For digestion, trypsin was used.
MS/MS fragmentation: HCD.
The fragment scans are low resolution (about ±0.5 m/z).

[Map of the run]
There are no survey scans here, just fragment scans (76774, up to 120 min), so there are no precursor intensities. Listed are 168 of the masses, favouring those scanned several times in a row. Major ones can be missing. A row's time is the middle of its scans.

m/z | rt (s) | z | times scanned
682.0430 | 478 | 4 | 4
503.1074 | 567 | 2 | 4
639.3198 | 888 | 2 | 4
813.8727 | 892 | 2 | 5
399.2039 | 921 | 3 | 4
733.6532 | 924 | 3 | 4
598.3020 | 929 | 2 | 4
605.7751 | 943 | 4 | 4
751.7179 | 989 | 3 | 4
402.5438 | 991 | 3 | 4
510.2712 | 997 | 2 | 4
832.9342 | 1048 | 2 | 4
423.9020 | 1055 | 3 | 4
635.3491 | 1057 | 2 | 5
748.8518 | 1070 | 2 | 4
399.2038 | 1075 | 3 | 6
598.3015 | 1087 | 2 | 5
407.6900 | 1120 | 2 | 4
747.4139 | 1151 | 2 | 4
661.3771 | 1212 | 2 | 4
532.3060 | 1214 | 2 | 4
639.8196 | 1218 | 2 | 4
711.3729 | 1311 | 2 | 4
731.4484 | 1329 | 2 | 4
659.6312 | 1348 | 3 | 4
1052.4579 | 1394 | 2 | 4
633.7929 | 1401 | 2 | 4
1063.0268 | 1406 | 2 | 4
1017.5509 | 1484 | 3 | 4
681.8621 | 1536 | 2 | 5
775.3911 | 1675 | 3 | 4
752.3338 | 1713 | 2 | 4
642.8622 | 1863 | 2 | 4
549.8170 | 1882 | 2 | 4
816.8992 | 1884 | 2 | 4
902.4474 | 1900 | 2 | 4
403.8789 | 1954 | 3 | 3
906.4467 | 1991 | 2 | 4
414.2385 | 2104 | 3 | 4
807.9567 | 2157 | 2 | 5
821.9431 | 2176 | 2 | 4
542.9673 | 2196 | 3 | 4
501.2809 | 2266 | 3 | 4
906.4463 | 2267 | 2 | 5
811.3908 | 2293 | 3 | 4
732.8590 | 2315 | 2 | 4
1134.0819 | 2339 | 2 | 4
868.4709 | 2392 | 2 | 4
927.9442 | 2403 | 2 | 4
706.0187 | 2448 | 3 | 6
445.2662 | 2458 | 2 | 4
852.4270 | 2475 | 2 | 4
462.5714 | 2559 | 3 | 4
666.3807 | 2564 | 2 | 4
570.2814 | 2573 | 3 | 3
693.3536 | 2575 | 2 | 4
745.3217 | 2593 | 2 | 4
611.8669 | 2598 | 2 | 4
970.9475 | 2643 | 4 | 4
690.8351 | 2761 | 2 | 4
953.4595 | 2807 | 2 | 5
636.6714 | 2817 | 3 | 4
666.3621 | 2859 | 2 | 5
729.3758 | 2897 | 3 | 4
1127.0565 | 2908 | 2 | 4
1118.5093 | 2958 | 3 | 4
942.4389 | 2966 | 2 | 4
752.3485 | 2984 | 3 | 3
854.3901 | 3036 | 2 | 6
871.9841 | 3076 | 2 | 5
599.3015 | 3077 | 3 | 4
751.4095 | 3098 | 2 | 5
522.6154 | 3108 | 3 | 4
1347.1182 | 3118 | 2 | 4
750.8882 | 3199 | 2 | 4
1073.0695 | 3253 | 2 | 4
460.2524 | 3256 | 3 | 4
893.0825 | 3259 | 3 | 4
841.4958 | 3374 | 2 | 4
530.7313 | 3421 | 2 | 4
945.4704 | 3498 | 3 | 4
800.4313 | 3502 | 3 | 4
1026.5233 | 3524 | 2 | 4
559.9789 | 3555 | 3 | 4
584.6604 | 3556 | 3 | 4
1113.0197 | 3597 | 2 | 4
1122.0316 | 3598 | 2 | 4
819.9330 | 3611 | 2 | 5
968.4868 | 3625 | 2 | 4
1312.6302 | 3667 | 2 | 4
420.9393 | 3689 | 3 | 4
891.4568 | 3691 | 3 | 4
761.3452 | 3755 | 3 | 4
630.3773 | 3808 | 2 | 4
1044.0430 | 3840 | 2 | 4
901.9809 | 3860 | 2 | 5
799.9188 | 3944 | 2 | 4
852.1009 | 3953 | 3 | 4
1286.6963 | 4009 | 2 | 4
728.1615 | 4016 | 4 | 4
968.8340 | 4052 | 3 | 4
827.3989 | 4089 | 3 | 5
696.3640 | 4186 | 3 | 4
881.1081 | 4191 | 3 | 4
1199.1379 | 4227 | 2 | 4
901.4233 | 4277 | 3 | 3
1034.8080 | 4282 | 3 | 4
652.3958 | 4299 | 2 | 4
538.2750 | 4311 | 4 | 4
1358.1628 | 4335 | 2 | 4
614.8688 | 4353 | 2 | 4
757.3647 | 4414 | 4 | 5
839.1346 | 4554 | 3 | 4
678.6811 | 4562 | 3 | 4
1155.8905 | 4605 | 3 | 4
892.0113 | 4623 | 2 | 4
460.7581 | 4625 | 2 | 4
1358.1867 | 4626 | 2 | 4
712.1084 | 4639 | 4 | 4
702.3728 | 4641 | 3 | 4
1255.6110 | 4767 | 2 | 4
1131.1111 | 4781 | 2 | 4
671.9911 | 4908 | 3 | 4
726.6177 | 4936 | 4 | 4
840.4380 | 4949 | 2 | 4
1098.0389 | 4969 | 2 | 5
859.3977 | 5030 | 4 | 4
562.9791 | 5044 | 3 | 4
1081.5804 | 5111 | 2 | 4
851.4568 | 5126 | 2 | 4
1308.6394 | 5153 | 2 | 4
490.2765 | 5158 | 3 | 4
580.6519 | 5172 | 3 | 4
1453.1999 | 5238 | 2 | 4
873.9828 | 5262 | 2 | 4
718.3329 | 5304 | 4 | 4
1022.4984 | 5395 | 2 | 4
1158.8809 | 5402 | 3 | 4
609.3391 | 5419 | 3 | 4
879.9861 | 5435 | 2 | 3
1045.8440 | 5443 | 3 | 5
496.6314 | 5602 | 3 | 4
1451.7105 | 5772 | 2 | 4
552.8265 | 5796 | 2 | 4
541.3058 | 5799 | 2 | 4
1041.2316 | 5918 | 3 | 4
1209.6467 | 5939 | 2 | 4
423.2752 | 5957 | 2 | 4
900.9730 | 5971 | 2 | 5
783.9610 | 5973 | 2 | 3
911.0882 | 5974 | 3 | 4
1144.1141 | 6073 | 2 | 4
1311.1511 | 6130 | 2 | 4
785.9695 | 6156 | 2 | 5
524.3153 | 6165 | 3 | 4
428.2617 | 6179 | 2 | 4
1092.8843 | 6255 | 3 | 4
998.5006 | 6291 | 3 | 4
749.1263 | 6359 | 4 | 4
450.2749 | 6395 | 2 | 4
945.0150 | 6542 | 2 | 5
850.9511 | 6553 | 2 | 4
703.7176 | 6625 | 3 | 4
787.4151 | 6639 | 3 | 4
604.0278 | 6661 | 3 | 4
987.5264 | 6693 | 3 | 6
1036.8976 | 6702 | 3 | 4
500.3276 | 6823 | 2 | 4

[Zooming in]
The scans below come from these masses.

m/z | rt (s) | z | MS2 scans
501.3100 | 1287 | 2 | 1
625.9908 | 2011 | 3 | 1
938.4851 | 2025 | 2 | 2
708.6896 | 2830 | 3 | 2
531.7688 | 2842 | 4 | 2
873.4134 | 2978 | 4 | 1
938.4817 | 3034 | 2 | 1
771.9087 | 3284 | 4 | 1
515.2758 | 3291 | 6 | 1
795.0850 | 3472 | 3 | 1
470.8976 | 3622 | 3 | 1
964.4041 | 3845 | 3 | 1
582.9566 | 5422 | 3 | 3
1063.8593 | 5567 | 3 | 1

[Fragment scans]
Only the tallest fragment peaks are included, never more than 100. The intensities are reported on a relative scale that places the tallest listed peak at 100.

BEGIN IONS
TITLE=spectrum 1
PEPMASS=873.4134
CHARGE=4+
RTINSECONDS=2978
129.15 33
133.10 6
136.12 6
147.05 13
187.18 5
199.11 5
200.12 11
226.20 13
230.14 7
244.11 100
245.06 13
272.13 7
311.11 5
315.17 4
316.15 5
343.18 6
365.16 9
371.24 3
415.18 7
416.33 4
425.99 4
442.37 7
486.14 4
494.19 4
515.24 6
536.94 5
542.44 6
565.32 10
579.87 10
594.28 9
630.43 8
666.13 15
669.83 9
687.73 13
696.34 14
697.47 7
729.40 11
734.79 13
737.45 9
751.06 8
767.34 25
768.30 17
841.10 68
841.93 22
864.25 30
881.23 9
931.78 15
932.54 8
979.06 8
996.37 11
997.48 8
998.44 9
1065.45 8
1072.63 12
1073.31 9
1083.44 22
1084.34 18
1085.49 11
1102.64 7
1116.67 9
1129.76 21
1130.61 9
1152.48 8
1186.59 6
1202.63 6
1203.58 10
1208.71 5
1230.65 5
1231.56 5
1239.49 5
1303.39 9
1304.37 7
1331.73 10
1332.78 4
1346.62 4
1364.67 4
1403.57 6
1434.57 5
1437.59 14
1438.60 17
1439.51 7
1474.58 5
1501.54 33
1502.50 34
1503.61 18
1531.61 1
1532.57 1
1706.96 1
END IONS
Leading candidate: no confident match

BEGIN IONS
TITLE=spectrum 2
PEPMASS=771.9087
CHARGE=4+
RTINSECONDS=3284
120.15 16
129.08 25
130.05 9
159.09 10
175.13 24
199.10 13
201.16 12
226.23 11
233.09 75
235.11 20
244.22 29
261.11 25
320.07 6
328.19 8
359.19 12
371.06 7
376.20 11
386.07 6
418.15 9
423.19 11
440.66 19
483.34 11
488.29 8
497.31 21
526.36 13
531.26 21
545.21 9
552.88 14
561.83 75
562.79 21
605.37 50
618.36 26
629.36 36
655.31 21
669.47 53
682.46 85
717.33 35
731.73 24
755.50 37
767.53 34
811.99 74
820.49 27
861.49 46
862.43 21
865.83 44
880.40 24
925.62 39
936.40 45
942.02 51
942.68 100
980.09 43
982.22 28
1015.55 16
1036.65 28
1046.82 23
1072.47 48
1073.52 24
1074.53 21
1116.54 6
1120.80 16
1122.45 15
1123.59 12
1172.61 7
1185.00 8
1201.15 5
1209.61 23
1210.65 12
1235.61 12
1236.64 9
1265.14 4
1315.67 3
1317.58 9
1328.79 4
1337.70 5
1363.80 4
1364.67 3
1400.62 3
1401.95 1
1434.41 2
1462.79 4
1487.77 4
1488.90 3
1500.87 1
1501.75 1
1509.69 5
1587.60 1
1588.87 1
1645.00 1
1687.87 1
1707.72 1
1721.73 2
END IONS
Leading candidate: FIDNPRHIEIQVLGDKHGNALWLNER 0.99
What each peak is: F immonium at 120.15, W immonium at 159.09, y1 at 175.13, a2 at 233.09, b2 at 261.11, b3 at 376.20, y3 at 418.15, b7^2 at 440.66, b8^2 at 497.31, y4 at 531.26, b14^3 at 545.21, b9^2 at 561.83, y10^2 at 605.37, b10^2 at 618.36, y17^3 at 655.31, y11^2 at 669.47, b11^2 at 682.46, y5 at 717.33, b12^2 at 731.73, y13^2 at 755.50, parent-H2O^4 at 767.53, y14^2 at 811.99, y15^2 at 861.49, y22^3 or b15-H2O^2 at 865.83, b7 at 880.40, y16^2 at 925.62, y25^3 at 980.09, y17^2 at 982.22, y8 at 1015.55, y18^2 at 1046.82, y9 at 1072.47, y9 M+1 at 1073.52, b9 at 1122.45, b9 M+1 at 1123.59, b21^2 at 1185.00, y10 at 1209.61, y10 M+1 at 1210.65, b10 at 1235.61, b10 M+1 at 1236.64, y11 at 1337.70, b11 at 1363.80, b11 M+1 at 1364.67, b12 at 1462.79, y13 at 1509.69, y15 at 1721.73

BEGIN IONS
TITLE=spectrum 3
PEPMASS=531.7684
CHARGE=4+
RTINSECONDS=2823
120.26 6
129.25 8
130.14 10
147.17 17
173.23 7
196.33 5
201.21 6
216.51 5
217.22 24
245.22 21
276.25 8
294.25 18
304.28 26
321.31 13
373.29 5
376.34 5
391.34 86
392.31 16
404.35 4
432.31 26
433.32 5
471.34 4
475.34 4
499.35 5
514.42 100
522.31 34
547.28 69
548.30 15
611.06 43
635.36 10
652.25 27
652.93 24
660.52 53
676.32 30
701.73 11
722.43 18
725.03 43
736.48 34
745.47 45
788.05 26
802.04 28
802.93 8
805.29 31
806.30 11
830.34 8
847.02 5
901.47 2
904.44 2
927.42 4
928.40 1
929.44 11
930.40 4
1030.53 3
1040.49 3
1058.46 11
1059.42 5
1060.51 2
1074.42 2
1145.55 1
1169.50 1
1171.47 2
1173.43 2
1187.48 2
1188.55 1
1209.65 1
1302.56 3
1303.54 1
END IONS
Leading candidate: RFQDEEVQRDVSIMPFK 0.99
What each peak is: F immonium at 120.26, a1 or y1-H2O at 129.25, y1-NH3 at 130.14, y1 at 147.17, y3^2 at 196.33, y2 at 294.25, b2 at 304.28, y3-H2O at 373.29, y3 at 391.34, y3 M+1 at 392.31, a3 at 404.35, b3 at 432.31, b3 M+1 at 433.32, y4 at 522.31, b4 at 547.28, b4 M+1 at 548.30, y10^2 at 611.06, y5 at 635.36, b10^2 at 652.25, y11^2 at 660.52, b5 at 676.32, b11^2 at 701.73, y6 at 722.43, y12^2 at 725.03, b12-H2O^2 at 736.48, b12^2 at 745.47, b13^2 at 802.04, b6 at 805.29, b6 M+1 at 806.30, y14^2 at 847.02, b7 at 904.44

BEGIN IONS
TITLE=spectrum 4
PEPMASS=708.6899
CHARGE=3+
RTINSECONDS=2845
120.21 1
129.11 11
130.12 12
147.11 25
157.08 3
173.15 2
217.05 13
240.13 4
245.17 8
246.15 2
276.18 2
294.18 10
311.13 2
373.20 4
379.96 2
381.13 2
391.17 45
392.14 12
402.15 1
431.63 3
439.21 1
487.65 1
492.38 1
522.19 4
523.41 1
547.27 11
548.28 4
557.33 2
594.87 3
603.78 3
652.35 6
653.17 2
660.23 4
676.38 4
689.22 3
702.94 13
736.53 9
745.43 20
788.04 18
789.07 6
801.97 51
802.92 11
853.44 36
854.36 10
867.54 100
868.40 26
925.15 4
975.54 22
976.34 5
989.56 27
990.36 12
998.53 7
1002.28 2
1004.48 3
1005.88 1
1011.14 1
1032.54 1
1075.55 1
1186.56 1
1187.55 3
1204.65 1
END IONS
The same neutral mass as scan 3, at another charge and at about the same time. The peaks in common include scan 3's b5, b10^2, b12^2, b13^2, y1, y2, y3 and y4.
Leading candidate: RFQDEEVQRDVSIMPFK 0.99
What each peak is: a1 or y1-H2O at 129.11, y1-NH3 at 130.12, y1 at 147.11, b3^2 at 217.05, y2 at 294.18, y3-H2O at 373.20, y3 at 391.17, y3 M+1 at 392.14, y4 at 522.19, b4 at 547.27, b4 M+1 at 548.28, b9^2 at 594.87, b10^2 at 652.35, b5 at 676.38, parent-H2O^3 at 702.94, b12-H2O^2 at 736.53, b12^2 at 745.43, b13^2 at 801.97, b14^2 at 867.54, y16-H2O^2 at 975.54, b16^2 at 989.56, b8 at 1032.54

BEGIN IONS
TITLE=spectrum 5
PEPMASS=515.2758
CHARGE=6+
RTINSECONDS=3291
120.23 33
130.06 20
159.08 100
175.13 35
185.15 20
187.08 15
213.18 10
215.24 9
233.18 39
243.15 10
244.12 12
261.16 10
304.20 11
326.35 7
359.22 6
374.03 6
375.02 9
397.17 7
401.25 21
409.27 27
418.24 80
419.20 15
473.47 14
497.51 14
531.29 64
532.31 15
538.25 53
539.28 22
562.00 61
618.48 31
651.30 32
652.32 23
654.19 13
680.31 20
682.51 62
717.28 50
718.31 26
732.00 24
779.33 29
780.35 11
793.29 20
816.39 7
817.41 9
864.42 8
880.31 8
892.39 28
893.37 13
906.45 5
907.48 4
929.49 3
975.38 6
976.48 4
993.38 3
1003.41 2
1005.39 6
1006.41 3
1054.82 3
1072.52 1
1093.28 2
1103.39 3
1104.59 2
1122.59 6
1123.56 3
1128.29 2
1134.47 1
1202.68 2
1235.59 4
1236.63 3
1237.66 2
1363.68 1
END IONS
Leading candidate: FIDNPRHIEIQVLGDKHGNALWLNER as its M+2 isotope 0.98
What each peak is: F immonium at 120.23, W immonium at 159.08, y1 at 175.13, a2 at 233.18, b2-H2O at 243.15, b2 at 261.16, y2 at 304.20, y3-NH3 at 401.25, y3 at 418.24, y3 M+1 at 419.20, b8^2 at 497.51, y4 at 531.29, y4 M+1 at 532.31, b9^2 at 562.00, b10^2 at 618.48, b11^2 at 682.51, y5 at 717.28, y5 M+1 at 718.31, b12^2 at 732.00, b14^2 at 817.41, b7 at 880.31, b16-H2O^2 at 929.49, b8-H2O at 975.38, b8 at 993.38, y9 at 1072.52, y19^2 at 1103.39, b9 at 1122.59, b9 M+1 at 1123.56, b10 at 1235.59, b10 M+1 at 1236.63, b11 at 1363.68

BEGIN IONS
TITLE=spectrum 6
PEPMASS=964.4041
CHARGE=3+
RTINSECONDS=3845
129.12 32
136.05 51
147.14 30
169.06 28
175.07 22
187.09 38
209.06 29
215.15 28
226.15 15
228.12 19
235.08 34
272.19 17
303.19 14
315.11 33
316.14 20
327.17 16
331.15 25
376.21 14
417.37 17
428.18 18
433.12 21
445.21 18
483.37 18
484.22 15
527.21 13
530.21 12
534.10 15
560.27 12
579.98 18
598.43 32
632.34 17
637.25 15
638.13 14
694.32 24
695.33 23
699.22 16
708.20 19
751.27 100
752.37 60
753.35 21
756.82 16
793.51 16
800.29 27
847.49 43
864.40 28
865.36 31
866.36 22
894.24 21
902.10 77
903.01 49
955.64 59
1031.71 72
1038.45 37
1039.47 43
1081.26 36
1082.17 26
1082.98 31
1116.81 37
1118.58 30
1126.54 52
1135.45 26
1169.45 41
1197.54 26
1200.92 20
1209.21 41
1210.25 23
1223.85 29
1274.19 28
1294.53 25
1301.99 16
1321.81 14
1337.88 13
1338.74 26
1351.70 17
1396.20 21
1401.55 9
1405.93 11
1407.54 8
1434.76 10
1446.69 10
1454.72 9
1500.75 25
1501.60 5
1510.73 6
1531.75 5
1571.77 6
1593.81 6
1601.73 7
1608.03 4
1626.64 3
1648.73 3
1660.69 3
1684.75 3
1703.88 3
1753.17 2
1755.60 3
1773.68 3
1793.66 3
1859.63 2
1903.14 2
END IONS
Leading candidate: not identified

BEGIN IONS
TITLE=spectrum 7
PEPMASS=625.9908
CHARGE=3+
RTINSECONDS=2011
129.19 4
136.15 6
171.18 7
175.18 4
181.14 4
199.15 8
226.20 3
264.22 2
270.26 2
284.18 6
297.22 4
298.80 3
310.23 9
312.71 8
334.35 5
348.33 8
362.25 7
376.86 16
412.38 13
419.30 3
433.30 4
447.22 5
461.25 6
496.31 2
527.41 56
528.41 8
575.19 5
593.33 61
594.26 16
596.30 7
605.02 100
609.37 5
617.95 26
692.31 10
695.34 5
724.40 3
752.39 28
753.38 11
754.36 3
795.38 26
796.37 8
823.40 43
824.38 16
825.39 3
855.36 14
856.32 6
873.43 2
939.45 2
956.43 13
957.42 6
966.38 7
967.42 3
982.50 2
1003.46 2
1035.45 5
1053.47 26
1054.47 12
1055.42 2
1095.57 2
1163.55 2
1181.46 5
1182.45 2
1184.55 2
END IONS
Leading candidate: unidentified

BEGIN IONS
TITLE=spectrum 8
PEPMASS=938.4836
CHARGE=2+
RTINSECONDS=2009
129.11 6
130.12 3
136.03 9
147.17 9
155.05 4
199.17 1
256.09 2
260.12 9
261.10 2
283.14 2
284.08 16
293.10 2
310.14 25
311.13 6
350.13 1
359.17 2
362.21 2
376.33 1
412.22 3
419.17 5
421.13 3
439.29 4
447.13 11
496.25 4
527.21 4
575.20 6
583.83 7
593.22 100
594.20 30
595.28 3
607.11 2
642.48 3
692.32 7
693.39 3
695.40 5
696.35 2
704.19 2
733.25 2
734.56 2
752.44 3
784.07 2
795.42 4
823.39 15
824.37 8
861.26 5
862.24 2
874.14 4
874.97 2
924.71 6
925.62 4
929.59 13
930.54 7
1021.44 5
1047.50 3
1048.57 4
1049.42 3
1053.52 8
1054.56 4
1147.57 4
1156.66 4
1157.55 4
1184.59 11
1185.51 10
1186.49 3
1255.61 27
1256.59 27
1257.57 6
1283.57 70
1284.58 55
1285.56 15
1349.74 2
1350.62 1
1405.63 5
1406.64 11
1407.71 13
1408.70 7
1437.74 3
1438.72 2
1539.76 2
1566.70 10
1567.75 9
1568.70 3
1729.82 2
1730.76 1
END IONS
Leading candidate: [Acetyl]-EKINPAGAPTYVPGEYK 0.85
What each peak is: y1-H2O at 129.11, Y immonium at 136.03, y1 at 147.17, b2-NH3 at 283.14, y2-NH3 at 293.10, y2 at 310.14, b8^2 at 412.22, y3-H2O at 421.13, y3 at 439.29, y4 at 496.25, b4 at 527.21, y5-H2O at 575.20, y5 at 593.22, y5 M+1 at 594.20, y6 at 692.32, y6 M+1 at 693.39, b6 at 695.40, b6 M+1 at 696.35, b7 at 752.44, a8 at 795.42, b8 at 823.39, b8 M+1 at 824.37, parent-H2O^2 at 929.59, b10 at 1021.44, y9 at 1053.52, y9 M+1 at 1054.56, a11 at 1156.66, b11 at 1184.59, b11 M+1 at 1185.51, a12 at 1255.61, b12 at 1283.57, b12 M+1 at 1284.58, y13 at 1349.74, y13 M+1 at 1350.62, b14 at 1437.74, b14 M+1 at 1438.72, b15 at 1566.70, b15 M+1 at 1567.75, b16 at 1729.82, b16 M+1 at 1730.76

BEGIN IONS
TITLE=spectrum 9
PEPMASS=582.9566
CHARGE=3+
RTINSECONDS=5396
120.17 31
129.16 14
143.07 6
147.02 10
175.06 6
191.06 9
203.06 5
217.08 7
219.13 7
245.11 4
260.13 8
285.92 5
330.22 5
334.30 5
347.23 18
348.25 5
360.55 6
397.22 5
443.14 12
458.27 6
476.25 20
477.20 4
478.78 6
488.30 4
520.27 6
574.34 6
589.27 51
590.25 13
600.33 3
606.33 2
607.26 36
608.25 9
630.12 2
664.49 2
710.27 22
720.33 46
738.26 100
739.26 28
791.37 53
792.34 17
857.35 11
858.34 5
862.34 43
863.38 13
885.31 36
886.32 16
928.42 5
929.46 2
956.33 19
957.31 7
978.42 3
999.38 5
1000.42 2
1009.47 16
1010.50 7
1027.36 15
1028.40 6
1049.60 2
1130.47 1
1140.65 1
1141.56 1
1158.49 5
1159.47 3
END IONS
Leading candidate: RESFSMFAAMLESLK 0.99
What each peak is: F immonium at 120.17, a1 or y1-H2O at 129.16, y1 at 147.02, y2 at 260.13, y3-NH3 at 330.22, y3 at 347.23, b7^2 at 443.14, y4-H2O at 458.27, y4 at 476.25, y4 M+1 at 477.20, b8^2 at 478.78, b4 at 520.27, y5 at 589.27, y5 M+1 at 590.25, b5 at 607.26, b5 M+1 at 608.25, a6 at 710.27, y6 at 720.33, b6 at 738.26, b6 M+1 at 739.26, y7 at 791.37, y7 M+1 at 792.34, a7 at 857.35, y8 at 862.34, y8 M+1 at 863.38, b7 at 885.31, b7 M+1 at 886.32, b8 at 956.33, b8 M+1 at 957.31, y9 at 1009.47, y9 M+1 at 1010.50, b9 at 1027.36, b9 M+1 at 1028.40, y10 at 1140.65, y10 M+1 at 1141.56, b10 at 1158.49, b10 M+1 at 1159.47

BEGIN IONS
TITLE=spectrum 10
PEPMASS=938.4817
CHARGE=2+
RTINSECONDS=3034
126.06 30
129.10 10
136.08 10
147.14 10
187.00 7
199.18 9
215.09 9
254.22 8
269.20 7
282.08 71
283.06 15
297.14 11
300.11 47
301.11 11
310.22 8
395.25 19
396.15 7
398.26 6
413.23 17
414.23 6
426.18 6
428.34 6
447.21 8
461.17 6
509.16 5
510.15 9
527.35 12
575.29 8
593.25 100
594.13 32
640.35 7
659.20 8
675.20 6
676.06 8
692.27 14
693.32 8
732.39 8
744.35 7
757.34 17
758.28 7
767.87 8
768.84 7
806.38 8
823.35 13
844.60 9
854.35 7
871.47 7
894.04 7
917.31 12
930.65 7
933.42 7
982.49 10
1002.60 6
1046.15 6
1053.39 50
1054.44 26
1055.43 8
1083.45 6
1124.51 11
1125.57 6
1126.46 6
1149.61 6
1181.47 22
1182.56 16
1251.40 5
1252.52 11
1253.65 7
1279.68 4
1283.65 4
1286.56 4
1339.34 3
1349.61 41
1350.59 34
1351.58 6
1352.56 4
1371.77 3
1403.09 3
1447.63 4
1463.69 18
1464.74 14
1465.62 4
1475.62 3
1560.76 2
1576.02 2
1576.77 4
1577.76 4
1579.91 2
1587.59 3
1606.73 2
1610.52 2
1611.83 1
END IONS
The same precursor as scan 8, but 17 min later. A modification may sit on another residue here, which would move the fragments between the two sites. The peaks in common include that scan's b8, b12, y1, y2, y5, y6, y9 and y13.
Leading candidate: EK[Acetyl]INPAGAPTYVPGEYK 0.85
What each peak is: y1-H2O at 129.10, Y immonium at 136.08, y1 at 147.14, b2-H2O at 282.08, b2 at 300.11, y2 at 310.22, b3-H2O at 395.25, b3 at 413.23, b3 M+1 at 414.23, b4-H2O at 509.16, b4-NH3 at 510.15, b4 or y9^2 at 527.35, y5-H2O at 575.29, y5 at 593.25, y5 M+1 at 594.13, y6 at 692.27, y6 M+1 at 693.32, y14^2 at 732.39, b8-NH3 at 806.38, b8 at 823.35, y9 at 1053.39, y9 M+1 at 1054.44, y10 at 1124.51, y10 M+1 at 1125.57, y11 at 1181.47, y11 M+1 at 1182.56, y12 at 1252.52, y12 M+1 at 1253.65, b12 at 1283.65, y13 at 1349.61, y13 M+1 at 1350.59, y14 at 1463.69, y14 M+1 at 1464.74, y15 at 1576.77, y15 M+1 at 1577.76

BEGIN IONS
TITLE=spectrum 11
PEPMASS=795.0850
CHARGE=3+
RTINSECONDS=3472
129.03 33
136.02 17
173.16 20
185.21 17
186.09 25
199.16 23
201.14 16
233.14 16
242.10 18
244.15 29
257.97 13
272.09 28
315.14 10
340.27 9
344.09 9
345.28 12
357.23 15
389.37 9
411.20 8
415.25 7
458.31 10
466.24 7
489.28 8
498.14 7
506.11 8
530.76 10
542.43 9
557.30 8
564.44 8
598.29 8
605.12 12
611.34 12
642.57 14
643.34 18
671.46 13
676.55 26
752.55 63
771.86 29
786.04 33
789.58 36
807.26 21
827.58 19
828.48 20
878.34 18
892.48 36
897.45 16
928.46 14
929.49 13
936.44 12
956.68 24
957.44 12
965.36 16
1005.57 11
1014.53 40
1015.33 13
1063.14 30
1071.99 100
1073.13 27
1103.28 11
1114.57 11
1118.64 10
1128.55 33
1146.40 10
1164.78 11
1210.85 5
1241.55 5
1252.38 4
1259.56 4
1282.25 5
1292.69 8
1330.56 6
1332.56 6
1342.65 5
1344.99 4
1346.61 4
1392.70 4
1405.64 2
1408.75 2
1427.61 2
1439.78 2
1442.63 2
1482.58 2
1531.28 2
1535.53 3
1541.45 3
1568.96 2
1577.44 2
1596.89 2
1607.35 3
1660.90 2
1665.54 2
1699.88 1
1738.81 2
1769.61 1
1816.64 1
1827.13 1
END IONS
Leading candidate: GALDDEQLKESIRDAHFIGLR 0.98
What each peak is: b2 at 129.03, y3^2 at 173.16, b3 at 242.10, y3 at 345.28, b4 at 357.23, y4 at 458.31, y11^2 at 643.34, y17^3 at 676.55, y19^3 at 752.55, y13^2 at 771.86, b14^2 at 786.04, y15^2 at 892.48, y8 at 928.46, y16^2 at 956.68, y17^2 at 1014.53, y18^2 at 1071.99, y19^2 at 1128.55

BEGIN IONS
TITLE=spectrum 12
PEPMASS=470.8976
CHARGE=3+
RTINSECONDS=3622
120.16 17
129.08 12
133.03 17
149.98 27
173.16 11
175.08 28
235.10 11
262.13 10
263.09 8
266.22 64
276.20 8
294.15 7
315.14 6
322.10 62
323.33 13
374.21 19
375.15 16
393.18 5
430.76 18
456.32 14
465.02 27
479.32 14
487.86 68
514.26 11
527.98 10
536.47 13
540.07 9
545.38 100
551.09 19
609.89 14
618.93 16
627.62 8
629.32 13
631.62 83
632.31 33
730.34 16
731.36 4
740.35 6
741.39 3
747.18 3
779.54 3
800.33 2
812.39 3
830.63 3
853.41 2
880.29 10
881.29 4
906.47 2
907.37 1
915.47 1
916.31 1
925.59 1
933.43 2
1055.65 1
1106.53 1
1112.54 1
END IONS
Leading candidate: [Carbamyl]-MFDNLTDRLSR 0.90
What each peak is: F immonium at 120.16, y1 or b1 at 175.08, y2 at 262.13, y4^2 at 266.22, b4^2 at 276.20, a2 at 294.15, b2 at 322.10, y6^2 or b6-H2O^2 at 374.21, y7^2 at 430.76, parent-H2O^3 at 465.02, y8^2 at 487.86, y4-NH3 at 514.26, y9-H2O^2 at 536.47, y9^2 at 545.38, b4 at 551.09, b10-H2O^2 or y10-H2O^2 at 609.89, b10^2 or y10^2 at 618.93, y5-NH3 at 629.32, y6-NH3 at 730.34, y6-NH3 M+1 at 731.36, b7 at 880.29, b7 M+1 at 881.29

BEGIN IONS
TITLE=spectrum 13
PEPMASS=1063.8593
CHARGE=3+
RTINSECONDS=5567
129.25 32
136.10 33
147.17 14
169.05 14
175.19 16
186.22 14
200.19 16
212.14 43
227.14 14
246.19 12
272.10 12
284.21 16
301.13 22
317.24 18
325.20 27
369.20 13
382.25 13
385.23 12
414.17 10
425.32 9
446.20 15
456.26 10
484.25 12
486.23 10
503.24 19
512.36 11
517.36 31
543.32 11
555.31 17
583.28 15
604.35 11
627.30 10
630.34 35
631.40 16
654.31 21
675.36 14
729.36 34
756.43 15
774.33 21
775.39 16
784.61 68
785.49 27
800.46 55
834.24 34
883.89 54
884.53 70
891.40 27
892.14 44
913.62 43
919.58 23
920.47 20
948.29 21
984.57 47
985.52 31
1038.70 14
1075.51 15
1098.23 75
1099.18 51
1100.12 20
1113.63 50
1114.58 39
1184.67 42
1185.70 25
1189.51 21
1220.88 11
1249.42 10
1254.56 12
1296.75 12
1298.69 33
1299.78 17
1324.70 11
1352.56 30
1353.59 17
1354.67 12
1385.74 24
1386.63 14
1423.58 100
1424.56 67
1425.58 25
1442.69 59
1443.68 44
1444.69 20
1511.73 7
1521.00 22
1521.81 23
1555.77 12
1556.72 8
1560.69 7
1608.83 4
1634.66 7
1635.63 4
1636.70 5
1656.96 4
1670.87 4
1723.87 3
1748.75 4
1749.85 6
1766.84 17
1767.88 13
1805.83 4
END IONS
Leading candidate: AKGMN[Deamidated]TAVGDEGGYAPNLGSNAEALAVIAEAVK 0.95
What each peak is: b3^2 at 129.25, Y immonium at 136.10, y1 at 147.17, b2 at 200.19, y2 at 246.19, y3 at 317.24, y4 at 446.20, b5-NH3 at 486.23, b5 at 503.24, y5 at 517.36, b6 at 604.35, y6 at 630.34, y6 M+1 at 631.40, b7 at 675.36, y7 at 729.36, b8-H2O at 756.43, b8 at 774.33, y8 at 800.46, y18^2 at 883.89, y9 at 913.62, y19^2 at 919.58, y10 at 984.57, y10 M+1 at 985.52, b11 at 1075.51, y11 at 1113.63, y11 M+1 at 1114.58, y12 at 1184.67, y12 M+1 at 1185.70, b13 at 1189.51, y13 at 1298.69, y13 M+1 at 1299.78, b14 at 1352.56, b14 M+1 at 1353.59, y14 at 1385.74, y14 M+1 at 1386.63, b15 at 1423.58, b15 M+1 at 1424.56, y15 at 1442.69, y15 M+1 at 1443.68, y16 at 1555.77, y16 M+1 at 1556.72, b17 at 1634.66, b17 M+1 at 1635.63, y18-NH3 at 1749.85, y18 at 1766.84, y18 M+1 at 1767.88

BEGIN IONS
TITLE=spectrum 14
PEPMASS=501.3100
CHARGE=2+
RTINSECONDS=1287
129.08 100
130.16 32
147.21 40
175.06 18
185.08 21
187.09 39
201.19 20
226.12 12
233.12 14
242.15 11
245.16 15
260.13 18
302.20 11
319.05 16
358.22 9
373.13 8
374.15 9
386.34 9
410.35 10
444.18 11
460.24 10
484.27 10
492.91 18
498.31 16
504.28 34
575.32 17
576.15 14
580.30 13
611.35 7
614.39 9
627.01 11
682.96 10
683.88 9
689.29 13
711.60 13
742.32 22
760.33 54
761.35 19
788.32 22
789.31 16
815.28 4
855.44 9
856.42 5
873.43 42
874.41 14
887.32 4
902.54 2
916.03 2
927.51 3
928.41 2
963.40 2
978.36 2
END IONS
Leading candidate: KLANAPFIK 0.99
What each peak is: y1-H2O at 129.08, y1 at 147.21, b2 at 242.15, y2 at 260.13, b5 at 498.31, y4 at 504.28, y5 at 575.32, y6 at 689.29, b7 at 742.32, y7 at 760.33, y7 M+1 at 761.35, b8 at 855.44, y8 at 873.43, y8 M+1 at 874.41

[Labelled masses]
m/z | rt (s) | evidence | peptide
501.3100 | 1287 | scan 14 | KLANAPFIK
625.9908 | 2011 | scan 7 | unknown
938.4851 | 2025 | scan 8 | [Acetyl]-EKINPAGAPTYVPGEYK
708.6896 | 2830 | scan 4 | RFQDEEVQRDVSIMPFK
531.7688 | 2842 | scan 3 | RFQDEEVQRDVSIMPFK
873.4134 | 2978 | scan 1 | unknown
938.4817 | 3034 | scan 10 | EK[Acetyl]INPAGAPTYVPGEYK
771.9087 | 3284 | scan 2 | FIDNPRHIEIQVLGDKHGNALWLNER
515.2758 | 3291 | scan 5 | FIDNPRHIEIQVLGDKHGNALWLNER as its M+2 isotope
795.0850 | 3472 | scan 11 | GALDDEQLKESIRDAHFIGLR
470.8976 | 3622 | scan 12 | [Carbamyl]-MFDNLTDRLSR
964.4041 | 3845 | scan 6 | unknown
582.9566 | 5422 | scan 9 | RESFSMFAAMLESLK
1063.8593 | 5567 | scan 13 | AKGMN[Deamidated]TAVGDEGGYAPNLGSNAEALAVIAEAVK